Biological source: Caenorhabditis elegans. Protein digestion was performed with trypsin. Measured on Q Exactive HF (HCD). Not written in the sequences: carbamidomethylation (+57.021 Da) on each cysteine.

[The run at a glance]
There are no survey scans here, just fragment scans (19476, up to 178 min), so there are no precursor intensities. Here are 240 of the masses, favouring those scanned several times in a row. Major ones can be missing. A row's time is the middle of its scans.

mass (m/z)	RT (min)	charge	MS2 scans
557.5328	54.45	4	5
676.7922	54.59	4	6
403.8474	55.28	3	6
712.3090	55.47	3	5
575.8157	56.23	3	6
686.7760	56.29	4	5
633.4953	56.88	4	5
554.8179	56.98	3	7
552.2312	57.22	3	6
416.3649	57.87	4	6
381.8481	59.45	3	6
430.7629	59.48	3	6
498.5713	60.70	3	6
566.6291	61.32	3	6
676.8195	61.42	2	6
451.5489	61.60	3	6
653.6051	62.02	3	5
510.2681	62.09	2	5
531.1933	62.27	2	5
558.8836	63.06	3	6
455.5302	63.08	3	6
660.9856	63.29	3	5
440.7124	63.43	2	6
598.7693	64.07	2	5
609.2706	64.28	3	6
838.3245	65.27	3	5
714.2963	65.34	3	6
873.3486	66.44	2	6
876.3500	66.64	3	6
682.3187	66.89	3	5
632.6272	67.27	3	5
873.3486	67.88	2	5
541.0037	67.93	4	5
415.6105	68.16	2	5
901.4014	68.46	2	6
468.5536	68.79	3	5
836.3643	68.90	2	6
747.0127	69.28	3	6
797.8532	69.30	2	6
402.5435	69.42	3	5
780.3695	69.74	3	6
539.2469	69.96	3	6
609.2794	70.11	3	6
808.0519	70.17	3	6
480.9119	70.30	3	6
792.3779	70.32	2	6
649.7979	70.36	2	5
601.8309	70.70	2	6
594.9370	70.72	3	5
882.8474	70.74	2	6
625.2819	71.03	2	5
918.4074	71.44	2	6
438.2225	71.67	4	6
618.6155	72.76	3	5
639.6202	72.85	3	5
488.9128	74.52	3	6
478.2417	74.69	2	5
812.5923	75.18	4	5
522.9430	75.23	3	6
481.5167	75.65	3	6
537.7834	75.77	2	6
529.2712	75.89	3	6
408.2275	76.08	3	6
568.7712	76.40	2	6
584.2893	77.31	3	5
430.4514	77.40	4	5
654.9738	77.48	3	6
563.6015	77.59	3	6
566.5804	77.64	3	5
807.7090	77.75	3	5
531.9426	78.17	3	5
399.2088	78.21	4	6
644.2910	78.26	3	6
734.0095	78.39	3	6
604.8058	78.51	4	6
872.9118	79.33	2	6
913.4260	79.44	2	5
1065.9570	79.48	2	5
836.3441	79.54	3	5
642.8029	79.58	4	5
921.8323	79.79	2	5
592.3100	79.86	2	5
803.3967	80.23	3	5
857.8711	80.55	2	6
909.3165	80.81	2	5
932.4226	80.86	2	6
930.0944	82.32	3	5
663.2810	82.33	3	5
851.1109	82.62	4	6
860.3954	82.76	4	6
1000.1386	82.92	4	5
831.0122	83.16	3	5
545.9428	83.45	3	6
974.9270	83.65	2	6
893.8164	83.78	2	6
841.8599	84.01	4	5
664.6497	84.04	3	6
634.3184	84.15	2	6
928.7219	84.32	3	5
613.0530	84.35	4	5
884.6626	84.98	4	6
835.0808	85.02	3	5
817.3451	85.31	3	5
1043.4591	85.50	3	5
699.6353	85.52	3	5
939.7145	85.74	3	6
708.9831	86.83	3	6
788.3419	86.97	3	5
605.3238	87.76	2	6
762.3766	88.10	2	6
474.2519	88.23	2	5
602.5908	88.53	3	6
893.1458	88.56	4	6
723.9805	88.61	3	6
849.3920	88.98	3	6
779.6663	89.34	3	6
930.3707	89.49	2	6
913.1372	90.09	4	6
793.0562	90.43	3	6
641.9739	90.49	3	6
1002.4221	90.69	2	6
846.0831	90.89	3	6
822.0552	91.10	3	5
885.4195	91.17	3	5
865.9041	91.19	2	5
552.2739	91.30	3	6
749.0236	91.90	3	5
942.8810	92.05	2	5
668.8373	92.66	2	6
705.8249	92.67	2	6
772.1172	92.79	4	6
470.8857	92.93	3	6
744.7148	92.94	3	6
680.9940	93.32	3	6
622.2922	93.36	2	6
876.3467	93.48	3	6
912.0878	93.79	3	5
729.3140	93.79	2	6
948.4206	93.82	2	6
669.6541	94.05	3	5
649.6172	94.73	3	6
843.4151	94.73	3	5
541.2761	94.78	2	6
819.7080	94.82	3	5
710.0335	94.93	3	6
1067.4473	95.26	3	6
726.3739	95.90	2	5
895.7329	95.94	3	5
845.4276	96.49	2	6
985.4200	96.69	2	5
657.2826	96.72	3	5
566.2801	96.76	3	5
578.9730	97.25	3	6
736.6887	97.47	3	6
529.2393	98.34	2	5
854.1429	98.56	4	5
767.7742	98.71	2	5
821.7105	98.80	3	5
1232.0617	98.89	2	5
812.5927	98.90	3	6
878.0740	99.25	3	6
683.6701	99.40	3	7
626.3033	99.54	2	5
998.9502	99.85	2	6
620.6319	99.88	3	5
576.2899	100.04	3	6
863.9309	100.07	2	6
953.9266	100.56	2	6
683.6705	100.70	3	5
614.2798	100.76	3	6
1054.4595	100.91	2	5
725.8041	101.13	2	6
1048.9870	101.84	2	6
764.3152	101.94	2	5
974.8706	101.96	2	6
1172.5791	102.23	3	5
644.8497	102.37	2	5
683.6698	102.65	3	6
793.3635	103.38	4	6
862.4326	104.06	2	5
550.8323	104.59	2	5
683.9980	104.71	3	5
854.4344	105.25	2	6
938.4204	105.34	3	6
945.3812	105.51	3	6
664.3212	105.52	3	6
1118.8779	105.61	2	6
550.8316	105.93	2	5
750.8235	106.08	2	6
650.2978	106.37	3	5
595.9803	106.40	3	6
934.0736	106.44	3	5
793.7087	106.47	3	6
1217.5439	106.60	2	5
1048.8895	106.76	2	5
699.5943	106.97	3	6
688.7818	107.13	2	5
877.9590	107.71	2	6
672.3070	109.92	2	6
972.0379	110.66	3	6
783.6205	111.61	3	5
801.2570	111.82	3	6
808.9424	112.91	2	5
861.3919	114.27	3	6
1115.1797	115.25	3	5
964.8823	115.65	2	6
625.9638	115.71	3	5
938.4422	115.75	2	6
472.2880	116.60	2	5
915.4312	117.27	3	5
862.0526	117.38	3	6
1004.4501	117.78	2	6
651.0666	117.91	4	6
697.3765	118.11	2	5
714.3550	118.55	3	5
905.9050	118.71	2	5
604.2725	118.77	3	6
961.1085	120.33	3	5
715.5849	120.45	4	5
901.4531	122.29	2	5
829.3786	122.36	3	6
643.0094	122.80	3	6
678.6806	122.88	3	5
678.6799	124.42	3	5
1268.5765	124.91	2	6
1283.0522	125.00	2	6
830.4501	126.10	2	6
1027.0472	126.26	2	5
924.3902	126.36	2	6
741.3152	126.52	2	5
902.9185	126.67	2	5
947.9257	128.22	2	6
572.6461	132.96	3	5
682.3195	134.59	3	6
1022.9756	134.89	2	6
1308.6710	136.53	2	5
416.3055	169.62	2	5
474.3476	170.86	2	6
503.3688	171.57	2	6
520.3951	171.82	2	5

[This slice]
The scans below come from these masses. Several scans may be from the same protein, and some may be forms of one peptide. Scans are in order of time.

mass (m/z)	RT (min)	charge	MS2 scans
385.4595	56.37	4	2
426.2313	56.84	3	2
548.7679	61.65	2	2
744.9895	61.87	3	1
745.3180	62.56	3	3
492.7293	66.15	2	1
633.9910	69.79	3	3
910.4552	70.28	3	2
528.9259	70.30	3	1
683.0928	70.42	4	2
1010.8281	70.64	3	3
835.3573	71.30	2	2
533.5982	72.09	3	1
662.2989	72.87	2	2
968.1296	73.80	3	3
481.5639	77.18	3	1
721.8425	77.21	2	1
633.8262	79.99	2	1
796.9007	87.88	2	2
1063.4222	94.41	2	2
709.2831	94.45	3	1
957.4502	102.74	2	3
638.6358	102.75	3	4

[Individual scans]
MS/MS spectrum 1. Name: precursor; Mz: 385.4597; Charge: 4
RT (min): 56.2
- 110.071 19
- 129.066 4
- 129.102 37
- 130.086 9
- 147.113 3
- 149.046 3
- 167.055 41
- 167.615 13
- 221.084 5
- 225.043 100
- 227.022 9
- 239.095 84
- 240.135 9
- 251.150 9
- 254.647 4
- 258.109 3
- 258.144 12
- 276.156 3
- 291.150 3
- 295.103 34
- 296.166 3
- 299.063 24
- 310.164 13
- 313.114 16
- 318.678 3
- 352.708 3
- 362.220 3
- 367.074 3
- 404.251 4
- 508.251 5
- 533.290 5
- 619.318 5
Peptide call: KLHEQLEQEKEK
Certainty: 99%
Alternatives: n/a
Explained peaks:
- 110.071 19 [imm. H]
- 129.066 4 [unassigned]
- 129.102 37 [y1-H2O+]
- 130.086 9 [y1-NH3+]
- 147.113 3 [y1+]
- 149.046 3 [unassigned]
- 167.055 41 [unassigned]
- 167.615 13 [unassigned]
- 221.084 5 [unassigned]
- 225.043 100 [unassigned]
- 227.022 9 [unassigned]
- 239.095 84 [unassigned]
- 240.135 9 [unassigned]
- 251.150 9 [unassigned]
- 254.647 4 [b4++]
- 258.109 3 [unassigned]
- 258.144 12 [y2-H2O+]
- 276.156 3 [y2+]
- 291.150 3 [unassigned]
- 295.103 34 [unassigned]
- 296.166 3 [unassigned]
- 299.063 24 [unassigned]
- 310.164 13 [b5-NH3++]
- 313.114 16 [unassigned]
- 318.678 3 [b5++]
- 352.708 3 [unassigned]
- 362.220 3 [b3-NH3+]
- 367.074 3 [unassigned]
- 404.251 4 [y3+]
- 508.251 5 [unassigned]
- 533.290 5 [y4+]
- 619.318 5 [b5-NH3+]

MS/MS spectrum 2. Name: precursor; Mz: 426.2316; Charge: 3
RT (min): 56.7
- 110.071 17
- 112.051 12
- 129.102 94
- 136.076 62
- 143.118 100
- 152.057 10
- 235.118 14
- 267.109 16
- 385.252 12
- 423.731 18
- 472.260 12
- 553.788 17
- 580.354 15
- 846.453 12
Peptide call: GIYPHEPAHKK
Certainty: 90%
Alternatives: n/a
Explained peaks:
- 110.071 17 [imm. H]
- 112.051 12 [unassigned]
- 129.102 94 [y1-H2O+]
- 136.076 62 [imm. Y]
- 143.118 100 [a2+]
- 152.057 10 [unassigned]
- 235.118 14 [PH internal]
- 267.109 16 [HE internal]
- 385.252 12 [unassigned]
- 423.731 18 [y7++]
- 472.260 12 [y8++]
- 553.788 17 [y9++]
- 580.354 15 [y5+]
- 846.453 12 [y7+]

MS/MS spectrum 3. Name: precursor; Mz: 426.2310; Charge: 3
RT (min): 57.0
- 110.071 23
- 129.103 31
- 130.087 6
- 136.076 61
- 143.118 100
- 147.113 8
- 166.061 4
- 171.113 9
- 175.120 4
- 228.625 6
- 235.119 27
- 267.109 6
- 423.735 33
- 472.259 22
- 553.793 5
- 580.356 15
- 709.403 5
Same precursor as scan 2 and at about the same time. Shared peaks include scan 2's y5+, y7++, y8++ and y9++.
Peptide call: GIYPHEPAHKK
Certainty: 99%
Alternatives: n/a
Explained peaks:
- 110.071 23 [imm. H]
- 129.103 31 [y1-H2O+]
- 130.087 6 [y1-NH3+]
- 136.076 61 [imm. Y]
- 143.118 100 [a2+]
- 147.113 8 [y1+]
- 166.061 4 [unassigned]
- 171.113 9 [b2+]
- 175.120 4 [unassigned]
- 228.625 6 [unassigned]
- 235.119 27 [PH internal]
- 267.109 6 [HE internal]
- 423.735 33 [y7++]
- 472.259 22 [y8++]
- 553.793 5 [y9++]
- 580.356 15 [y5+]
- 709.403 5 [y6+]

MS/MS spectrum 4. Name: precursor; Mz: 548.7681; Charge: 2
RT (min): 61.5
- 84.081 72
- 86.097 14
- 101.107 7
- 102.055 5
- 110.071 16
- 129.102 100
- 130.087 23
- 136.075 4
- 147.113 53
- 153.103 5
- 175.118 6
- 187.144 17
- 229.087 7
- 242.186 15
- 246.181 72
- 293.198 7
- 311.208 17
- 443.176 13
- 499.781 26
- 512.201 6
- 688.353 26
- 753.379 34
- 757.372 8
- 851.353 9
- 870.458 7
Peptide call: KLS(ph)PTEDVK
Certainty: 99%
Alternatives: n/a
Explained peaks:
- 84.081 72 [imm. K-NH3]
- 86.097 14 [imm. L/I]
- 101.107 7 [a1+]
- 102.055 5 [imm. E]
- 110.071 16 [unassigned]
- 129.102 100 [y1-H2O+]
- 130.087 23 [y1-NH3+]
- 136.075 4 [unassigned]
- 147.113 53 [y1+]
- 153.103 5 [unassigned]
- 175.118 6 [unassigned]
- 187.144 17 [unassigned]
- 229.087 7 [unassigned]
- 242.186 15 [b2+]
- 246.181 72 [y2+]
- 293.198 7 [unassigned]
- 311.208 17 [b3-H3PO4+]
- 443.176 13 [PTED internal]
- 499.781 26 [prec-H3PO4++]
- 512.201 6 [unassigned]
- 688.353 26 [y6+]
- 753.379 34 [b7-H3PO4+]
- 757.372 8 [y7-H3PO4+]
- 851.353 9 [b7+]
- 870.458 7 [y8-H3PO4+]

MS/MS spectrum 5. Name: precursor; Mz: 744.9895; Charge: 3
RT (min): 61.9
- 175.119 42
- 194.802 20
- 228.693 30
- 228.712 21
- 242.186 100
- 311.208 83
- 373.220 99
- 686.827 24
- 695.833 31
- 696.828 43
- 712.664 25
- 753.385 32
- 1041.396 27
Peptide call: KLS(ph)PTEDVKNGNENSS(ph)PTR
Certainty: 75%
Alternatives: KLS(ph)PTEDVKNGNENS(ph)SPTR (confidence 10%)
Too few site-determining ions to place the modification firmly.
Explained peaks for the leading candidate:
- 175.119 42 [y1+]
- 194.802 20 [unassigned]
- 228.693 30 [unassigned]
- 228.712 21 [unassigned]
- 242.186 100 [b2+]
- 311.208 83 [b3-H3PO4+]
- 373.220 99 [y3+]
- 686.827 24 [unassigned]
- 695.833 31 [unassigned]
- 696.828 43 [unassigned]
- 712.664 25 [unassigned]
- 753.385 32 [b7-H3PO4+]
- 1041.396 27 [y9+]

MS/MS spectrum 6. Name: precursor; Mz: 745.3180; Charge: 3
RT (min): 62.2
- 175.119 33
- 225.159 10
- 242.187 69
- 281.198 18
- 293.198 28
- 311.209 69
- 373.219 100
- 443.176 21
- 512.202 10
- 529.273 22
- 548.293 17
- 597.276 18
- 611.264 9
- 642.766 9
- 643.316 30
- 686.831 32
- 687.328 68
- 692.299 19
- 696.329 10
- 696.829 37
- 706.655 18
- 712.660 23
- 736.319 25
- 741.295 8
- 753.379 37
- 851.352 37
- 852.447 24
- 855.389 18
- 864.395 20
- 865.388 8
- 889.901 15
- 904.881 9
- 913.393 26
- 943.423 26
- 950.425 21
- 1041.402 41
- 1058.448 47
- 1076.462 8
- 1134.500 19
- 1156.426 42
Peptide call: KLS(ph)PTEDVKN(deam)GNENS(ph)SPTR
Certainty: 90%
Alternatives: n/a
Explained peaks:
- 175.119 33 [y1+]
- 225.159 10 [b2-NH3+]
- 242.187 69 [b2+]
- 281.198 18 [unassigned]
- 293.198 28 [unassigned]
- 311.209 69 [b3-H3PO4+]
- 373.219 100 [y3+]
- 443.176 21 [PTED internal]
- 512.202 10 [y9-H2O++]
- 529.273 22 [y5-H3PO4+]
- 548.293 17 [b10-H3PO4++]
- 597.276 18 [b10++]
- 611.264 9 [unassigned]
- 642.766 9 [y11++]
- 643.316 30 [y6-H3PO4+]
- 686.831 32 [unassigned]
- 687.328 68 [unassigned]
- 692.299 19 [y12++]
- 696.329 10 [unassigned]
- 696.829 37 [unassigned]
- 706.655 18 [unassigned]
- 712.660 23 [prec-H3PO4+++]
- 736.319 25 [unassigned]
- 741.295 8 [y6+]
- 753.379 37 [b7-H3PO4+]
- 851.352 37 [b7+]
- 852.447 24 [b8-H3PO4+]
- 855.389 18 [unassigned]
- 864.395 20 [y16-H3PO4++]
- 865.388 8 [unassigned]
- 889.901 15 [unassigned]
- 904.881 9 [unassigned]
- 913.393 26 [unassigned]
- 943.423 26 [y9-H3PO4+]
- 950.425 21 [b8+]
- 1041.402 41 [y9+]
- 1058.448 47 [y10-H3PO4+]
- 1076.462 8 [unassigned]
- 1134.500 19 [unassigned]
- 1156.426 42 [y10+]

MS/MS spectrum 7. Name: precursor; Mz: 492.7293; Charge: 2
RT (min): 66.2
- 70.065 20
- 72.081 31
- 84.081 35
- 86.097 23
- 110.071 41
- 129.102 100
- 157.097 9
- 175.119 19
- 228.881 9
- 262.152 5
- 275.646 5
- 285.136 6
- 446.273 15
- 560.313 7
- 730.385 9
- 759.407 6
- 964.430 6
Peptide call: GVS(ph)TNALSR
Certainty: 80%
Alternatives: GVST(ph)NALSR (confidence 15%)
Too few site-determining ions to place the modification firmly.
Explained peaks for the leading candidate:
- 70.065 20 [unassigned]
- 72.081 31 [imm. V]
- 84.081 35 [unassigned]
- 86.097 23 [imm. L/I]
- 110.071 41 [unassigned]
- 129.102 100 [a2+]
- 157.097 9 [b2+]
- 175.119 19 [y1+]
- 228.881 9 [unassigned]
- 262.152 5 [y2+]
- 275.646 5 [unassigned]
- 285.136 6 [unassigned]
- 446.273 15 [y4+]
- 560.313 7 [y5+]
- 730.385 9 [y7-H3PO4+]
- 759.407 6 [unassigned]
- 964.430 6 [unassigned]

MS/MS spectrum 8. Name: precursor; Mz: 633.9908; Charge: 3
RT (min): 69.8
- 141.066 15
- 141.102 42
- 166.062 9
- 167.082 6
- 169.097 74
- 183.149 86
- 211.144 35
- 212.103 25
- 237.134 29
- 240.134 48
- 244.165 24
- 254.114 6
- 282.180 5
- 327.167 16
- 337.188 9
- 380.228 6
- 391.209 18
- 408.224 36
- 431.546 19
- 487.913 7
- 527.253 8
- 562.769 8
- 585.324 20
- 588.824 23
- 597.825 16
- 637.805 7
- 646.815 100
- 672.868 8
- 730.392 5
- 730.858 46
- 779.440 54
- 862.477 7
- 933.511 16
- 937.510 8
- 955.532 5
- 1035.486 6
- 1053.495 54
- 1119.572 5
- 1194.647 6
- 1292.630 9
Peptide call: ASAPIPAPAAPTTQKSS(ph)PK
Certainty: 65%
Alternatives: ASAPIPAPAAPTTQKS(ph)SPK (confidence 15%); ASAPIPAPAAPTT(ph)QKSSPK (confidence 5%)
Too few site-determining ions to place the modification firmly.
Explained peaks for the leading candidate:
- 141.066 15 [b2-H2O+]
- 141.102 42 [unassigned]
- 166.062 9 [unassigned]
- 167.082 6 [unassigned]
- 169.097 74 [unassigned]
- 183.149 86 [unassigned]
- 211.144 35 [unassigned]
- 212.103 25 [b3-H2O+]
- 237.134 29 [unassigned]
- 240.134 48 [APA internal]
- 244.165 24 [y2+]
- 254.114 6 [unassigned]
- 282.180 5 [API internal]
- 327.167 16 [b4+]
- 337.188 9 [PAPA internal]
- 380.228 6 [unassigned]
- 391.209 18 [unassigned]
- 408.224 36 [PAPAA internal]
- 431.546 19 [unassigned]
- 487.913 7 [unassigned]
- 527.253 8 [y9++]
- 562.769 8 [y10++]
- 585.324 20 [unassigned]
- 588.824 23 [unassigned]
- 597.825 16 [y12-H3PO4++]
- 637.805 7 [y12-H2O++]
- 646.815 100 [y12++]
- 672.868 8 [unassigned]
- 730.392 5 [unassigned]
- 730.858 46 [y14++]
- 779.440 54 [unassigned]
- 862.477 7 [unassigned]
- 933.511 16 [unassigned]
- 937.510 8 [unassigned]
- 955.532 5 [y9-H3PO4+]
- 1035.486 6 [y9-H2O+]
- 1053.495 54 [y9+]
- 1119.572 5 [unassigned]
- 1194.647 6 [y12-H3PO4+]
- 1292.630 9 [y12+]

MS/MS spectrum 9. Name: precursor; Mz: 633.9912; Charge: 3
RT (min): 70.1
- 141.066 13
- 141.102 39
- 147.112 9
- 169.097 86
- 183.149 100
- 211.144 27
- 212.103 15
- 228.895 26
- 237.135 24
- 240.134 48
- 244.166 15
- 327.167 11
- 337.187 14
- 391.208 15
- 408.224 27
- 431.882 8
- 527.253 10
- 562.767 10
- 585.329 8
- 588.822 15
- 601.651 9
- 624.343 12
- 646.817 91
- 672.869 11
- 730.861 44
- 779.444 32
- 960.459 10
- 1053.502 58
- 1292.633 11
Peptide call: ASAPIPAPAAPTTQKSS(ph)PK
Certainty: 55%
Alternatives: ASAPIPAPAAPTTQKS(ph)SPK (confidence 20%); ASAPIPAPAAPTT(ph)QKSSPK (confidence 10%); ASAPIPAPAAPT(ph)TQKSSPK (confidence 5%)
Too few site-determining ions to place the modification firmly.
Explained peaks for the leading candidate:
- 141.066 13 [b2-H2O+]
- 141.102 39 [unassigned]
- 147.112 9 [y1+]
- 169.097 86 [unassigned]
- 183.149 100 [unassigned]
- 211.144 27 [unassigned]
- 212.103 15 [b3-H2O+]
- 228.895 26 [unassigned]
- 237.135 24 [unassigned]
- 240.134 48 [APA internal]
- 244.166 15 [y2+]
- 327.167 11 [b4+]
- 337.187 14 [PAPA internal]
- 391.208 15 [unassigned]
- 408.224 27 [PAPAA internal]
- 431.882 8 [unassigned]
- 527.253 10 [y9++]
- 562.767 10 [y10++]
- 585.329 8 [unassigned]
- 588.822 15 [unassigned]
- 601.651 9 [unassigned]
- 624.343 12 [unassigned]
- 646.817 91 [y12++]
- 672.869 11 [unassigned]
- 730.861 44 [y14++]
- 779.444 32 [unassigned]
- 960.459 10 [unassigned]
- 1053.502 58 [y9+]
- 1292.633 11 [y12+]

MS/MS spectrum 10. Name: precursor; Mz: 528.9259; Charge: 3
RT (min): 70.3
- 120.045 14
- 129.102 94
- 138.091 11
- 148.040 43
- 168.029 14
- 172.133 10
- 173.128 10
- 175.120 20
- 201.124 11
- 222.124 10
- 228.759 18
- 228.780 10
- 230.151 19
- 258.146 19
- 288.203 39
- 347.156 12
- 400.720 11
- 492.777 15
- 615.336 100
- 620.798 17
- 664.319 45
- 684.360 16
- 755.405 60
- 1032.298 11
Peptide call: SGISSATKAS(ph)PTELR
Certainty: 85%
Alternatives: n/a
Explained peaks:
- 120.045 14 [unassigned]
- 129.102 94 [unassigned]
- 138.091 11 [unassigned]
- 148.040 43 [unassigned]
- 168.029 14 [unassigned]
- 172.133 10 [unassigned]
- 173.128 10 [IS-CO internal]
- 175.120 20 [y1+]
- 201.124 11 [IS internal]
- 222.124 10 [unassigned]
- 228.759 18 [unassigned]
- 228.780 10 [unassigned]
- 230.151 19 [a3+]
- 258.146 19 [b3+]
- 288.203 39 [y2+]
- 347.156 12 [SSAT internal]
- 400.720 11 [unassigned]
- 492.777 15 [y9-H3PO4++]
- 615.336 100 [unassigned]
- 620.798 17 [y11++]
- 664.319 45 [y12++]
- 684.360 16 [y6-H3PO4+]
- 755.405 60 [y7-H3PO4+]
- 1032.298 11 [unassigned]

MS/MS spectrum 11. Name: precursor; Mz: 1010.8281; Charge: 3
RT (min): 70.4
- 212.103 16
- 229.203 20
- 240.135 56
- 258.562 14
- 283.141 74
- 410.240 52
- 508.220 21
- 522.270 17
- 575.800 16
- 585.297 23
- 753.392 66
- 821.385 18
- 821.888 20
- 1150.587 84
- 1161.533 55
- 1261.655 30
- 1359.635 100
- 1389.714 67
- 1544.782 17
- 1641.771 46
Peptide call: KAQDAAPAPASAAPAAPNAPTPTAQQQPS(ph)PK
Certainty: 60%
Alternatives: n/a
Explained peaks:
- 212.103 16 [PN internal]
- 229.203 20 [unassigned]
- 240.135 56 [AAP internal]
- 258.562 14 [unassigned]
- 283.141 74 [APN internal]
- 410.240 52 [y4-H3PO4+]
- 508.220 21 [y4+]
- 522.270 17 [PAAPNA internal]
- 575.800 16 [b13++]
- 585.297 23 [b6+]
- 753.392 66 [b8+]
- 821.385 18 [y15++]
- 821.888 20 [y15++ M+1]
- 1150.587 84 [b13+]
- 1161.533 55 [y10+]
- 1261.655 30 [y12-H3PO4+]
- 1359.635 100 [y12+]
- 1389.714 67 [b16+]
- 1544.782 17 [unassigned]
- 1641.771 46 [y15+]

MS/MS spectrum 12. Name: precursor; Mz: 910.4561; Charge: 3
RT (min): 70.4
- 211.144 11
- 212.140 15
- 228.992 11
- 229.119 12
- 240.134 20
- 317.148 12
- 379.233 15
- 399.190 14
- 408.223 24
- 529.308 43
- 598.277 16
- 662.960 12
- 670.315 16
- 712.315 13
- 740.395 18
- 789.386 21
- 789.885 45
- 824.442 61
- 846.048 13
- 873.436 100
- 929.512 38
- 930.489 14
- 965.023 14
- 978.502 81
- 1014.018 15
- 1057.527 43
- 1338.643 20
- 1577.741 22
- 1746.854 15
Peptide call: VESTQASAPIPAPAAPTTQKSS(ph)PKER
Certainty: 70%
Alternatives: VESTQASAPIPAPAAPTTQKS(ph)SPKER (confidence 10%)
Too few site-determining ions to place the modification firmly.
Explained peaks for the leading candidate:
- 211.144 11 [PI internal]
- 212.140 15 [unassigned]
- 228.992 11 [unassigned]
- 229.119 12 [b2+]
- 240.134 20 [APA internal]
- 317.148 12 [unassigned]
- 379.233 15 [APIP internal]
- 399.190 14 [b4-H2O+]
- 408.223 24 [PAPAA internal]
- 529.308 43 [y4+]
- 598.277 16 [b6-H2O+]
- 662.960 12 [unassigned]
- 670.315 16 [unassigned]
- 712.315 13 [unassigned]
- 740.395 18 [y14-H3PO4++]
- 789.386 21 [y14++]
- 789.885 45 [unassigned]
- 824.442 61 [y16-H3PO4++]
- 846.048 13 [unassigned]
- 873.436 100 [y16++]
- 929.512 38 [y18-H3PO4++]
- 930.489 14 [unassigned]
- 965.023 14 [b20-H2O++]
- 978.502 81 [y18++]
- 1014.018 15 [y19++]
- 1057.527 43 [y20++]
- 1338.643 20 [y11+]
- 1577.741 22 [y14+]
- 1746.854 15 [unassigned]

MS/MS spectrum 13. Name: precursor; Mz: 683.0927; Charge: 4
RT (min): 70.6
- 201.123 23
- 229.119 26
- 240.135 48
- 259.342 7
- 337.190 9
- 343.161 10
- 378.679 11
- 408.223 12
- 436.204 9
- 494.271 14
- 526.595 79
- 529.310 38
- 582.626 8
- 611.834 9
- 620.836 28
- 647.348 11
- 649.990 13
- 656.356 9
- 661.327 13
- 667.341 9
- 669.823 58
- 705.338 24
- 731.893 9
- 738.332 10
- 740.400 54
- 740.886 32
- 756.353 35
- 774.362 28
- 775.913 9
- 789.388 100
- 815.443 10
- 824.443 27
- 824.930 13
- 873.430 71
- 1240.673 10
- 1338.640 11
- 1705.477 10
Peptide call: VESTQASAPIPAPAAPTTQKSS(ph)PKER
Certainty: 60%
Alternatives: VESTQASAPIPAPAAPTTQKS(ph)SPKER (confidence 15%); VESTQASAPIPAPAAPTT(ph)QKSSPKER (confidence 5%); VESTQASAPIPAPAAPT(ph)TQKSSPKER (confidence 5%)
Too few site-determining ions to place the modification firmly.
Explained peaks for the leading candidate:
- 201.123 23 [a2+]
- 229.119 26 [b2+]
- 240.135 48 [APA internal]
- 259.342 7 [unassigned]
- 337.190 9 [unassigned]
- 343.161 10 [unassigned]
- 378.679 11 [unassigned]
- 408.223 12 [PAPAA internal]
- 436.204 9 [unassigned]
- 494.271 14 [unassigned]
- 526.595 79 [y14+++]
- 529.310 38 [y4+]
- 582.626 8 [y16+++]
- 611.834 9 [unassigned]
- 620.836 28 [y11-H3PO4++]
- 647.348 11 [unassigned]
- 649.990 13 [unassigned]
- 656.356 9 [y12-H3PO4++]
- 661.327 13 [unassigned]
- 667.341 9 [unassigned]
- 669.823 58 [y11++]
- 705.338 24 [y12++]
- 731.893 9 [unassigned]
- 738.332 10 [unassigned]
- 740.400 54 [y14-H3PO4++]
- 740.886 32 [unassigned]
- 756.353 35 [b8-H2O+]
- 774.362 28 [b8+]
- 775.913 9 [y15-H3PO4++]
- 789.388 100 [y14++]
- 815.443 10 [unassigned]
- 824.443 27 [y16-H3PO4++]
- 824.930 13 [unassigned]
- 873.430 71 [y16++]
- 1240.673 10 [y11-H3PO4+]
- 1338.640 11 [y11+]
- 1705.477 10 [unassigned]

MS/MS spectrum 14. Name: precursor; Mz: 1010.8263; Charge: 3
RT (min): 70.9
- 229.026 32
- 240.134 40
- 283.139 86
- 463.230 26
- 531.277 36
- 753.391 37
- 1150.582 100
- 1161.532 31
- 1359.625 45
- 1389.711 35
Peptide call: KAQDAAPAPASAAPAAPNAPTPTAQQQPS(ph)PK
Certainty: 55%
Alternatives: n/a
Explained peaks:
- 229.026 32 [unassigned]
- 240.134 40 [AAP internal]
- 283.139 86 [APN internal]
- 463.230 26 [unassigned]
- 531.277 36 [b12-H2O++]
- 753.391 37 [b8+]
- 1150.582 100 [b13+]
- 1161.532 31 [y10+]
- 1359.625 45 [y12+]
- 1389.711 35 [b16+]

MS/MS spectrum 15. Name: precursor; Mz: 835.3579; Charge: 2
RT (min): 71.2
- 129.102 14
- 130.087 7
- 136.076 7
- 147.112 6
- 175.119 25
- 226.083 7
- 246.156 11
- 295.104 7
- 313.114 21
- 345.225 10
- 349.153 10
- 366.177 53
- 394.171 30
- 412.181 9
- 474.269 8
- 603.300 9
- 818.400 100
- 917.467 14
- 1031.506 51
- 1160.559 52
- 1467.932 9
Peptide call: ENS(ph)VENVSQEEVAR
Certainty: 99%
Alternatives: n/a
Explained peaks:
- 129.102 14 [unassigned]
- 130.087 7 [unassigned]
- 136.076 7 [unassigned]
- 147.112 6 [unassigned]
- 175.119 25 [y1+]
- 226.083 7 [b2-H2O+]
- 246.156 11 [y2+]
- 295.104 7 [unassigned]
- 313.114 21 [b3-H3PO4+]
- 345.225 10 [y3+]
- 349.153 10 [unassigned]
- 366.177 53 [unassigned]
- 394.171 30 [unassigned]
- 412.181 9 [b4-H3PO4+]
- 474.269 8 [y4+]
- 603.300 9 [y5+]
- 818.400 100 [y7+]
- 917.467 14 [y8+]
- 1031.506 51 [y9+]
- 1160.559 52 [y10+]
- 1467.932 9 [unassigned]

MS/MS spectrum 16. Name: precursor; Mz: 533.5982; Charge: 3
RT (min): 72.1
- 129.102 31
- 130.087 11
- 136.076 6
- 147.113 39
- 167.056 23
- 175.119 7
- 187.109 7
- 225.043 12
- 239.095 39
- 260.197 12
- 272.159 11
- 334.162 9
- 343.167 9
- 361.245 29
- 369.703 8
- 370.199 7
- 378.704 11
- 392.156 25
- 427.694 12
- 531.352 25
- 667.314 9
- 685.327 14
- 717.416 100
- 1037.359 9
Peptide call: RKS(ph)SEDVGEGITLK
Certainty: 45%
Alternatives: RKSS(ph)EDVGEGITLK (confidence 45%)
Too few site-determining ions to place the modification firmly.
Explained peaks for the leading candidate:
- 129.102 31 [y1-H2O+]
- 130.087 11 [y1-NH3+]
- 136.076 6 [unassigned]
- 147.113 39 [y1+]
- 167.056 23 [unassigned]
- 175.119 7 [unassigned]
- 187.109 7 [unassigned]
- 225.043 12 [unassigned]
- 239.095 39 [unassigned]
- 260.197 12 [y2+]
- 272.159 11 [GIT internal]
- 334.162 9 [unassigned]
- 343.167 9 [b6-H3PO4++]
- 361.245 29 [y3+]
- 369.703 8 [unassigned]
- 370.199 7 [unassigned]
- 378.704 11 [unassigned]
- 392.156 25 [b6++]
- 427.694 12 [unassigned]
- 531.352 25 [y5+]
- 667.314 9 [unassigned]
- 685.327 14 [b6-H3PO4+]
- 717.416 100 [y7+]
- 1037.359 9 [unassigned]

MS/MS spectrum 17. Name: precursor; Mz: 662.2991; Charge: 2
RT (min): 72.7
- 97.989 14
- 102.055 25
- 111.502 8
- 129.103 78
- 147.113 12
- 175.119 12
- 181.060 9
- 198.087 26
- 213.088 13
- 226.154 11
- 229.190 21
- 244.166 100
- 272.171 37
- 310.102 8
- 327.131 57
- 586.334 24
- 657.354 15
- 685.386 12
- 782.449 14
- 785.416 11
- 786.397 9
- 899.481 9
Peptide call: ESSAS(ph)PVNSLPR
Certainty: 65%
Alternatives: ESS(ph)ASPVNSLPR (confidence 15%)
Too few site-determining ions to place the modification firmly.
Explained peaks for the leading candidate:
- 97.989 14 [unassigned]
- 102.055 25 [a1+]
- 111.502 8 [unassigned]
- 129.103 78 [unassigned]
- 147.113 12 [unassigned]
- 175.119 12 [y1+]
- 181.060 9 [unassigned]
- 198.087 26 [unassigned]
- 213.088 13 [unassigned]
- 226.154 11 [unassigned]
- 229.190 21 [unassigned]
- 244.166 100 [unassigned]
- 272.171 37 [y2+]
- 310.102 8 [unassigned]
- 327.131 57 [unassigned]
- 586.334 24 [y5+]
- 657.354 15 [unassigned]
- 685.386 12 [unassigned]
- 782.449 14 [y7+]
- 785.416 11 [unassigned]
- 786.397 9 [unassigned]
- 899.481 9 [unassigned]

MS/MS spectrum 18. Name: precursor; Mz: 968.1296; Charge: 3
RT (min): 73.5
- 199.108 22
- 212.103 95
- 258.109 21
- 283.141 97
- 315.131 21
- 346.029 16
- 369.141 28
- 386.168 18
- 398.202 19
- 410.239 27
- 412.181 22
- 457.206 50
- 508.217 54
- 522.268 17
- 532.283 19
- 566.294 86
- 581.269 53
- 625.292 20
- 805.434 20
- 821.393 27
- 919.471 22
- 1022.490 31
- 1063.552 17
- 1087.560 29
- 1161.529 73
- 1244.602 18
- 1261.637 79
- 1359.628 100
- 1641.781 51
Peptide call: AQDAAPAPASAAPAAPNAPTPTAQQQPS(ph)PK
Certainty: 90%
Alternatives: n/a
Explained peaks:
- 199.108 22 [PT internal]
- 212.103 95 [PN internal]
- 258.109 21 [DAA internal]
- 283.141 97 [APN internal]
- 315.131 21 [b3+]
- 346.029 16 [unassigned]
- 369.141 28 [b4-NH3+]
- 386.168 18 [b4+]
- 398.202 19 [PTAQ internal]
- 410.239 27 [y4-H3PO4+]
- 412.181 22 [unassigned]
- 457.206 50 [b5+]
- 508.217 54 [y4+]
- 522.268 17 [PAAPNA internal]
- 532.283 19 [y10-H3PO4++]
- 566.294 86 [unassigned]
- 581.269 53 [y10++]
- 625.292 20 [b7+]
- 805.434 20 [unassigned]
- 821.393 27 [y15++]
- 919.471 22 [unassigned]
- 1022.490 31 [b12+]
- 1063.552 17 [y10-H3PO4+]
- 1087.560 29 [unassigned]
- 1161.529 73 [y10+]
- 1244.602 18 [b15-NH3+]
- 1261.637 79 [b15+]
- 1359.628 100 [y12+]
- 1641.781 51 [y15+]

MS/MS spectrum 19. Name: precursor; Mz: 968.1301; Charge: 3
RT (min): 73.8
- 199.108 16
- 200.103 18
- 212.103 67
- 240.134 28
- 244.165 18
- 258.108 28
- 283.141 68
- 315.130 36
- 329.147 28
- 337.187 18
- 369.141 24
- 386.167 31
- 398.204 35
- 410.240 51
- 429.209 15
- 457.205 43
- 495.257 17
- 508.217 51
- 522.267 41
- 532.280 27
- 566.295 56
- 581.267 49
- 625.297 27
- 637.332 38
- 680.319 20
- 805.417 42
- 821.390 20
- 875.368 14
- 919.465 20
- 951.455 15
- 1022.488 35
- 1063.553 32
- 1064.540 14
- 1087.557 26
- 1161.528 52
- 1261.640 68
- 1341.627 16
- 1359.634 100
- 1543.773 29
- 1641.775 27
Same precursor as scan 18 and at about the same time. Shared peaks include that scan's b7+, b12+, y4+, y10+, y10++, y12+, y15+ and y15++.
Peptide call: AQDAAPAPASAAPAAPNAPTPTAQQQPS(ph)PK
Certainty: 90%
Alternatives: n/a
Explained peaks:
- 199.108 16 [PT internal]
- 200.103 18 [b2+]
- 212.103 67 [PN internal]
- 240.134 28 [AAP internal]
- 244.165 18 [y2+]
- 258.108 28 [DAA internal]
- 283.141 68 [APN internal]
- 315.130 36 [b3+]
- 329.147 28 [unassigned]
- 337.187 18 [APAP internal]
- 369.141 24 [b4-NH3+]
- 386.167 31 [b4+]
- 398.204 35 [PTAQ internal]
- 410.240 51 [y4-H3PO4+]
- 429.209 15 [a5+]
- 457.205 43 [b5+]
- 495.257 17 [PAPASA internal]
- 508.217 51 [y4+]
- 522.267 41 [PAAPNA internal]
- 532.280 27 [y10-H3PO4++]
- 566.295 56 [unassigned]
- 581.267 49 [y10++]
- 625.297 27 [b7+]
- 637.332 38 [unassigned]
- 680.319 20 [y12++]
- 805.417 42 [unassigned]
- 821.390 20 [y15++]
- 875.368 14 [y7-NH3+]
- 919.465 20 [unassigned]
- 951.455 15 [b11+]
- 1022.488 35 [b12+]
- 1063.553 32 [y10-H3PO4+]
- 1064.540 14 [unassigned]
- 1087.557 26 [unassigned]
- 1161.528 52 [y10+]
- 1261.640 68 [unassigned]
- 1341.627 16 [b16-NH3+]
- 1359.634 100 [y12+]
- 1543.773 29 [b18+]
- 1641.775 27 [y15+]

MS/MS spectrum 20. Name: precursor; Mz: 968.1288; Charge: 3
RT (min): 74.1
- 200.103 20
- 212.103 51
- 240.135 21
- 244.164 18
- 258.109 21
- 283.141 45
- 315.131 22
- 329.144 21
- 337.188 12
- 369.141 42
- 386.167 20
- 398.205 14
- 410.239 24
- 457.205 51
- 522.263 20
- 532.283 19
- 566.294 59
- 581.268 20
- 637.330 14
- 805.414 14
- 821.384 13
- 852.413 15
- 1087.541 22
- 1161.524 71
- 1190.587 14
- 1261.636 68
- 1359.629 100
Same precursor as scan 18. Recurring here: that scan's b3+, b4+, b5+, y10+, y10++, y12+ and y15++.
Peptide call: AQDAAPAPASAAPAAPNAPTPTAQQQPS(ph)PK
Certainty: 90%
Alternatives: n/a
Explained peaks:
- 200.103 20 [b2+]
- 212.103 51 [PN internal]
- 240.135 21 [AAP internal]
- 244.164 18 [y2+]
- 258.109 21 [DAA internal]
- 283.141 45 [APN internal]
- 315.131 22 [b3+]
- 329.144 21 [unassigned]
- 337.188 12 [APAP internal]
- 369.141 42 [b4-NH3+]
- 386.167 20 [b4+]
- 398.205 14 [PTAQ internal]
- 410.239 24 [y4-H3PO4+]
- 457.205 51 [b5+]
- 522.263 20 [PAAPNA internal]
- 532.283 19 [y10-H3PO4++]
- 566.294 59 [unassigned]
- 581.268 20 [y10++]
- 637.330 14 [unassigned]
- 805.414 14 [unassigned]
- 821.384 13 [y15++]
- 852.413 15 [unassigned]
- 1087.541 22 [unassigned]
- 1161.524 71 [y10+]
- 1190.587 14 [b14+]
- 1261.636 68 [unassigned]
- 1359.629 100 [y12+]

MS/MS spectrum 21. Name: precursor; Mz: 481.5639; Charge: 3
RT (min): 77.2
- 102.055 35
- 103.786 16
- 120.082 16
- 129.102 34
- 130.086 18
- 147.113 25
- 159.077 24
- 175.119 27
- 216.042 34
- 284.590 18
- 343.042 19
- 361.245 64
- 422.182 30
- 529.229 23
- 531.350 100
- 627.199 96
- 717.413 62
Peptide call: KS(ph)SEDVGEGITLK
Certainty: 55%
Alternatives: KSS(ph)EDVGEGITLK (confidence 35%)
Too few site-determining ions to place the modification firmly.
Explained peaks for the leading candidate:
- 102.055 35 [imm. E]
- 103.786 16 [unassigned]
- 120.082 16 [unassigned]
- 129.102 34 [y1-H2O+]
- 130.086 18 [y1-NH3+]
- 147.113 25 [y1+]
- 159.077 24 [unassigned]
- 175.119 27 [unassigned]
- 216.042 34 [unassigned]
- 284.590 18 [unassigned]
- 343.042 19 [unassigned]
- 361.245 64 [y3+]
- 422.182 30 [unassigned]
- 529.229 23 [b5-H3PO4+]
- 531.350 100 [y5+]
- 627.199 96 [b5+]
- 717.413 62 [y7+]

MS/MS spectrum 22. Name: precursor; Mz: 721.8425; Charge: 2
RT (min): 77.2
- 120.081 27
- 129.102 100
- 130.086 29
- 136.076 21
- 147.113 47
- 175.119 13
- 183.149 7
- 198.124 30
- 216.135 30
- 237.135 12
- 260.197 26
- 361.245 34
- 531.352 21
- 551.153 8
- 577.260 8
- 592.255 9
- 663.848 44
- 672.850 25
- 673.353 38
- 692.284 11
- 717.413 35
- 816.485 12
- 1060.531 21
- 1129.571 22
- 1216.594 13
Peptide call: KSS(ph)EDVGEGITLK
Certainty: 90%
Alternatives: KS(ph)SEDVGEGITLK (confidence 5%)
Too few site-determining ions to place the modification firmly.
Explained peaks for the leading candidate:
- 120.081 27 [unassigned]
- 129.102 100 [y1-H2O+]
- 130.086 29 [y1-NH3+]
- 136.076 21 [unassigned]
- 147.113 47 [y1+]
- 175.119 13 [unassigned]
- 183.149 7 [unassigned]
- 198.124 30 [b2-H2O+]
- 216.135 30 [b2+]
- 237.135 12 [unassigned]
- 260.197 26 [y2+]
- 361.245 34 [y3+]
- 531.352 21 [y5+]
- 551.153 8 [unassigned]
- 577.260 8 [unassigned]
- 592.255 9 [unassigned]
- 663.848 44 [unassigned]
- 672.850 25 [prec-H3PO4++]
- 673.353 38 [prec-H3PO4++ M+1]
- 692.284 11 [unassigned]
- 717.413 35 [y7+]
- 816.485 12 [y8+]
- 1060.531 21 [unassigned]
- 1129.571 22 [y11-H3PO4+]
- 1216.594 13 [unassigned]

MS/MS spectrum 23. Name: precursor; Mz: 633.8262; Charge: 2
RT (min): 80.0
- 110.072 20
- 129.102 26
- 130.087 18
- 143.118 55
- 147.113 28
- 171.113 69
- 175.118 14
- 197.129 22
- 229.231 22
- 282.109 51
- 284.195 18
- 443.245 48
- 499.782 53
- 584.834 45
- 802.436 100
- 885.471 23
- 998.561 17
Peptide call: AVIT(ph)PTSTLQR
Certainty: 90%
Alternatives: n/a
Explained peaks:
- 110.072 20 [unassigned]
- 129.102 26 [unassigned]
- 130.087 18 [unassigned]
- 143.118 55 [a2+]
- 147.113 28 [unassigned]
- 171.113 69 [b2+]
- 175.118 14 [y1+]
- 197.129 22 [unassigned]
- 229.231 22 [unassigned]
- 282.109 51 [unassigned]
- 284.195 18 [b3+]
- 443.245 48 [y8-H3PO4++]
- 499.782 53 [y9-H3PO4++]
- 584.834 45 [prec-H3PO4++]
- 802.436 100 [y7+]
- 885.471 23 [y8-H3PO4+]
- 998.561 17 [y9-H3PO4+]

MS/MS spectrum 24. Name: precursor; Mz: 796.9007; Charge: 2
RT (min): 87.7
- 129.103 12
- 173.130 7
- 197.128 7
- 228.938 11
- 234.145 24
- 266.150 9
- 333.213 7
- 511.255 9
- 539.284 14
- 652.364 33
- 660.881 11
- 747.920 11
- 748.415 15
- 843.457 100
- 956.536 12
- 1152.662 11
Peptide call: SSVS(ph)PVIPNEAVVSK
Certainty: 85%
Alternatives: n/a
Explained peaks:
- 129.103 12 [y1-H2O+]
- 173.130 7 [unassigned]
- 197.128 7 [PV internal]
- 228.938 11 [unassigned]
- 234.145 24 [y2+]
- 266.150 9 [unassigned]
- 333.213 7 [y3+]
- 511.255 9 [unassigned]
- 539.284 14 [b6-H3PO4+]
- 652.364 33 [b7-H3PO4+]
- 660.881 11 [y13-H3PO4++]
- 747.920 11 [unassigned]
- 748.415 15 [unassigned]
- 843.457 100 [y8+]
- 956.536 12 [y9+]
- 1152.662 11 [y11+]

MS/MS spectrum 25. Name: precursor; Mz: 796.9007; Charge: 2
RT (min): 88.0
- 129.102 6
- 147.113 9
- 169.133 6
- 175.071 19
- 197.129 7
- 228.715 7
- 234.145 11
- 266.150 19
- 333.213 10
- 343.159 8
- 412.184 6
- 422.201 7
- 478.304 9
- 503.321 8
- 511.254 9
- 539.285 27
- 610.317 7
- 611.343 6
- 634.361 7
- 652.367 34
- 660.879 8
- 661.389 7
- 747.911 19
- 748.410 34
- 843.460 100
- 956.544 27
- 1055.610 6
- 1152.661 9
Same precursor as scan 24 and at about the same time. Recurring here: that scan's y2+, y3+, y8+, y9+ and y11+.
Peptide call: SSVS(ph)PVIPNEAVVSK
Certainty: 99%
Alternatives: n/a
Explained peaks:
- 129.102 6 [y1-H2O+]
- 147.113 9 [y1+]
- 169.133 6 [PV-CO internal]
- 175.071 19 [b2+]
- 197.129 7 [PV internal]
- 228.715 7 [unassigned]
- 234.145 11 [y2+]
- 266.150 19 [unassigned]
- 333.213 10 [y3+]
- 343.159 8 [b4-H3PO4+]
- 412.184 6 [PNEA internal]
- 422.201 7 [unassigned]
- 478.304 9 [unassigned]
- 503.321 8 [y5+]
- 511.254 9 [PNEAV internal]
- 539.285 27 [b6-H3PO4+]
- 610.317 7 [PNEAVV internal]
- 611.343 6 [y12-H3PO4++]
- 634.361 7 [unassigned]
- 652.367 34 [b7-H3PO4+]
- 660.879 8 [y13-H3PO4++]
- 661.389 7 [unassigned]
- 747.911 19 [prec-H3PO4++]
- 748.410 34 [prec-H3PO4++ M+1]
- 843.460 100 [y8+]
- 956.544 27 [y9+]
- 1055.610 6 [y10+]
- 1152.661 9 [y11+]

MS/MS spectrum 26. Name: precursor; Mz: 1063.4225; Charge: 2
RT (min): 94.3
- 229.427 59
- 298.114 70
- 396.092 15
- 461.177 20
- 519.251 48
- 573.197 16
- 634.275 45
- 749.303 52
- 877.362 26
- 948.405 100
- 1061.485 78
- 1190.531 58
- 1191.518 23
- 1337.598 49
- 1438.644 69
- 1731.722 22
Peptide call: NNS(ph)YETFELAQDDETNR
Certainty: 99%
Alternatives: n/a
Explained peaks:
- 229.427 59 [unassigned]
- 298.114 70 [b3-H3PO4+]
- 396.092 15 [b3+]
- 461.177 20 [b4-H3PO4+]
- 519.251 48 [y4+]
- 573.197 16 [unassigned]
- 634.275 45 [y5+]
- 749.303 52 [y6+]
- 877.362 26 [y7+]
- 948.405 100 [y8+]
- 1061.485 78 [y9+]
- 1190.531 58 [y10+]
- 1191.518 23 [unassigned]
- 1337.598 49 [y11+]
- 1438.644 69 [y12+]
- 1731.722 22 [unassigned]

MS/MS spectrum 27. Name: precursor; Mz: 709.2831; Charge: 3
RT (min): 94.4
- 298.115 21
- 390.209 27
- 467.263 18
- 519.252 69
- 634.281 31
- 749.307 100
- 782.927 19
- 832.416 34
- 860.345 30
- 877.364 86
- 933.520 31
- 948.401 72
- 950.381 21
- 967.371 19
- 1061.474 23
The same neutral mass as scan 26, at another charge and at about the same time. Recurring here: scan 26's y4+, y5+, y6+, y7+ and y8+.
Peptide call: NNS(ph)YETFELAQDDETNR
Certainty: 65%
Alternatives: NNSYET(ph)FELAQDDETNR (confidence 25%)
Too few site-determining ions to place the modification firmly.
Explained peaks for the leading candidate:
- 298.115 21 [b3-H3PO4+]
- 390.209 27 [y3+]
- 467.263 18 [unassigned]
- 519.252 69 [y4+]
- 634.281 31 [y5+]
- 749.307 100 [y6+]
- 782.927 19 [unassigned]
- 832.416 34 [unassigned]
- 860.345 30 [y7-NH3+]
- 877.364 86 [y7+]
- 933.520 31 [unassigned]
- 948.401 72 [y8+]
- 950.381 21 [unassigned]
- 967.371 19 [b8-H3PO4+]
- 1061.474 23 [unassigned]

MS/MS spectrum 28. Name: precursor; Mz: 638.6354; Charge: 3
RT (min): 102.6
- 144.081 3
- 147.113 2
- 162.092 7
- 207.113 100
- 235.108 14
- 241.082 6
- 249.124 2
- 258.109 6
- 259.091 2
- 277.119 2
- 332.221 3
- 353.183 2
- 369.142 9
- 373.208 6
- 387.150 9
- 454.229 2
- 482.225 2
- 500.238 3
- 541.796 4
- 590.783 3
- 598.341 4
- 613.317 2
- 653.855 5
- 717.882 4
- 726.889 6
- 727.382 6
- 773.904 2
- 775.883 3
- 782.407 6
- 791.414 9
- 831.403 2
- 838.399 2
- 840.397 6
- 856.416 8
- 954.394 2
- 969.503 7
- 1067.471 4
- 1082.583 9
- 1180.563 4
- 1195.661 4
Peptide call: SFEEQILLEERS(ph)PEK
Certainty: 99%
Alternatives: n/a
Explained peaks:
- 144.081 3 [unassigned]
- 147.113 2 [y1+]
- 162.092 7 [unassigned]
- 207.113 100 [a2+]
- 235.108 14 [b2+]
- 241.082 6 [EE-H2O internal]
- 249.124 2 [FE-CO internal]
- 258.109 6 [EQ internal]
- 259.091 2 [EE internal]
- 277.119 2 [FE internal]
- 332.221 3 [unassigned]
- 353.183 2 [unassigned]
- 369.142 9 [EEQ-H2O internal]
- 373.208 6 [y3+]
- 387.150 9 [EEQ internal]
- 454.229 2 [unassigned]
- 482.225 2 [unassigned]
- 500.238 3 [EEQI internal]
- 541.796 4 [y9-H3PO4++]
- 590.783 3 [y9++]
- 598.341 4 [unassigned]
- 613.317 2 [unassigned]
- 653.855 5 [unassigned]
- 717.882 4 [unassigned]
- 726.889 6 [y12-H3PO4++]
- 727.382 6 [unassigned]
- 773.904 2 [unassigned]
- 775.883 3 [y12++]
- 782.407 6 [unassigned]
- 791.414 9 [y13-H3PO4++]
- 831.403 2 [unassigned]
- 838.399 2 [unassigned]
- 840.397 6 [y13++]
- 856.416 8 [y7-H3PO4+]
- 954.394 2 [y7+]
- 969.503 7 [y8-H3PO4+]
- 1067.471 4 [y8+]
- 1082.583 9 [y9-H3PO4+]
- 1180.563 4 [y9+]
- 1195.661 4 [y10-H3PO4+]

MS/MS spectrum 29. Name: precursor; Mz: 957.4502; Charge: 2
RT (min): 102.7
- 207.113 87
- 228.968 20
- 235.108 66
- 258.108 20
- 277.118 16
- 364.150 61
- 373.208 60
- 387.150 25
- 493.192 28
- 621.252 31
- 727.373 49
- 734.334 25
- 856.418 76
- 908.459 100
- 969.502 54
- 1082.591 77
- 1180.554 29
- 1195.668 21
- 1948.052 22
The same neutral mass as scan 28, in a different charge state and at about the same time. Shared peaks include scan 28's b2+, y3+ and y9+.
Peptide call: SFEEQILLEERS(ph)PEK
Certainty: 99%
Alternatives: n/a
Explained peaks:
- 207.113 87 [a2+]
- 228.968 20 [unassigned]
- 235.108 66 [b2+]
- 258.108 20 [EQ internal]
- 277.118 16 [FE internal]
- 364.150 61 [b3+]
- 373.208 60 [y3+]
- 387.150 25 [EEQ internal]
- 493.192 28 [b4+]
- 621.252 31 [b5+]
- 727.373 49 [y6-H3PO4+]
- 734.334 25 [b6+]
- 856.418 76 [y7-H3PO4+]
- 908.459 100 [prec-H3PO4++]
- 969.502 54 [y8-H3PO4+]
- 1082.591 77 [y9-H3PO4+]
- 1180.554 29 [y9+]
- 1195.668 21 [y10-H3PO4+]
- 1948.052 22 [unassigned]

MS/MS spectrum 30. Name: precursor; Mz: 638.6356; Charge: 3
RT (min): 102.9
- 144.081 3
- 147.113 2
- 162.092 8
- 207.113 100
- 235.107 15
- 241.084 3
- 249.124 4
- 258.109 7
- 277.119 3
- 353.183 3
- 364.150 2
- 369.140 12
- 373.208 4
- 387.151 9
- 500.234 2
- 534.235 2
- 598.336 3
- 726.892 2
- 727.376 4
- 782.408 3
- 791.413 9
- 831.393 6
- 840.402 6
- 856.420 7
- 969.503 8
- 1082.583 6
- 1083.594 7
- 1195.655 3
Same precursor as scan 28 and at about the same time. Recurring here: scan 28's b2+, y1+, y3+ and y13++.
Peptide call: SFEEQILLEERS(ph)PEK
Certainty: 99%
Alternatives: n/a
Explained peaks:
- 144.081 3 [unassigned]
- 147.113 2 [y1+]
- 162.092 8 [unassigned]
- 207.113 100 [a2+]
- 235.107 15 [b2+]
- 241.084 3 [unassigned]
- 249.124 4 [FE-CO internal]
- 258.109 7 [EQ internal]
- 277.119 3 [FE internal]
- 353.183 3 [unassigned]
- 364.150 2 [b3+]
- 369.140 12 [EEQ-H2O internal]
- 373.208 4 [y3+]
- 387.151 9 [EEQ internal]
- 500.234 2 [EEQI internal]
- 534.235 2 [unassigned]
- 598.336 3 [y5-H3PO4+]
- 726.892 2 [y12-H3PO4++]
- 727.376 4 [y6-H3PO4+]
- 782.408 3 [unassigned]
- 791.413 9 [y13-H3PO4++]
- 831.393 6 [y13-H2O++]
- 840.402 6 [y13++]
- 856.420 7 [y7-H3PO4+]
- 969.503 8 [y8-H3PO4+]
- 1082.583 6 [y9-H3PO4+]
- 1083.594 7 [y9-H3PO4+ M+1]
- 1195.655 3 [unassigned]

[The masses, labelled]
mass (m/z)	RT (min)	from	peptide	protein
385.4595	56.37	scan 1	KLHEQLEQEKEK	tcc-1
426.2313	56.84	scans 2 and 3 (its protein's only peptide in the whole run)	GIYPHEPAHKK	lpd-7 (rests on one peptide)
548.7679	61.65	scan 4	KLS(ph)PTEDVK	klp-4
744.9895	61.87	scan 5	KLS(ph)PTEDVKNGNENSS(ph)PTR (site uncertain)	klp-4
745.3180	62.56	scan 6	KLS(ph)PTEDVKN(deam)GNENS(ph)SPTR	klp-4
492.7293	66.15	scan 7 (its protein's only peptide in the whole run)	GVS(ph)TNALSR (site uncertain)	vha-13 (rests on one peptide)
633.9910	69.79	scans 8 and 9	ASAPIPAPAAPTTQKSS(ph)PK (site uncertain)	tcc-1
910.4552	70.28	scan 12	VESTQASAPIPAPAAPTTQKSS(ph)PKER (site uncertain)	tcc-1
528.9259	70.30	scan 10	SGISSATKAS(ph)PTELR	vrk-1
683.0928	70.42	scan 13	VESTQASAPIPAPAAPTTQKSS(ph)PKER (site uncertain)	tcc-1
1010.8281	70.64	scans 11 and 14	KAQDAAPAPASAAPAAPNAPTPTAQQQPS(ph)PK (uncertain)	tcc-1, if the peptide is right
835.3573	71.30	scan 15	ENS(ph)VENVSQEEVAR	tns-1
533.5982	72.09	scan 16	RKS(ph)SEDVGEGITLK (site uncertain)	vrk-1
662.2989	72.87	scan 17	ESSAS(ph)PVNSLPR (uncertain)	tns-1, if the peptide is right
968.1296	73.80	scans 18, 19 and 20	AQDAAPAPASAAPAAPNAPTPTAQQQPS(ph)PK	tcc-1
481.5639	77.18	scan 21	KS(ph)SEDVGEGITLK (site uncertain)	vrk-1
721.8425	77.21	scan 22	KSS(ph)EDVGEGITLK (site uncertain)	vrk-1
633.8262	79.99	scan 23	AVIT(ph)PTSTLQR	tns-1
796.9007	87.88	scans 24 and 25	SSVS(ph)PVIPNEAVVSK	C34F6.9
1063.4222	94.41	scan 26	NNS(ph)YETFELAQDDETNR	tns-1
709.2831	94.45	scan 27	NNS(ph)YETFELAQDDETNR (site uncertain)	tns-1
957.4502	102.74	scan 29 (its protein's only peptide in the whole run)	SFEEQILLEERS(ph)PEK	eak-7 (rests on one peptide)
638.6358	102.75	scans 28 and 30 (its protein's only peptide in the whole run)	SFEEQILLEERS(ph)PEK	eak-7 (rests on one peptide)

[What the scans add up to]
- Scans 1, 8, 9, 12, 13, 18, 19 and 20: 4 peptides of Ribosome-binding protein 1 (tcc-1, Q9GRZ9). These scans cover residues 74-103, 120-145 and 315-326 of its 676 residues. Scans 11 and 14 may belong here too.
- Scans 4, 5 and 6: 2 peptides of Kinesin motor domain-containing protein (klp-4, Q8MQ20). These scans cover residues 1520-1538 of its 1576 residues.
- Scans 10, 16, 21 and 22: 3 peptides of Serine/threonine-protein kinase VRK1 (vrk-1, Q19848). These scans cover residues 521-534 and 550-564 of its 610 residues.
- Scans 15, 23, 26 and 27: 3 peptides of Tensin homolog (tns-1, H2L045). These scans cover residues 358-374, 515-528 and 591-601 of its 1354 residues. Scan 17 may belong here too.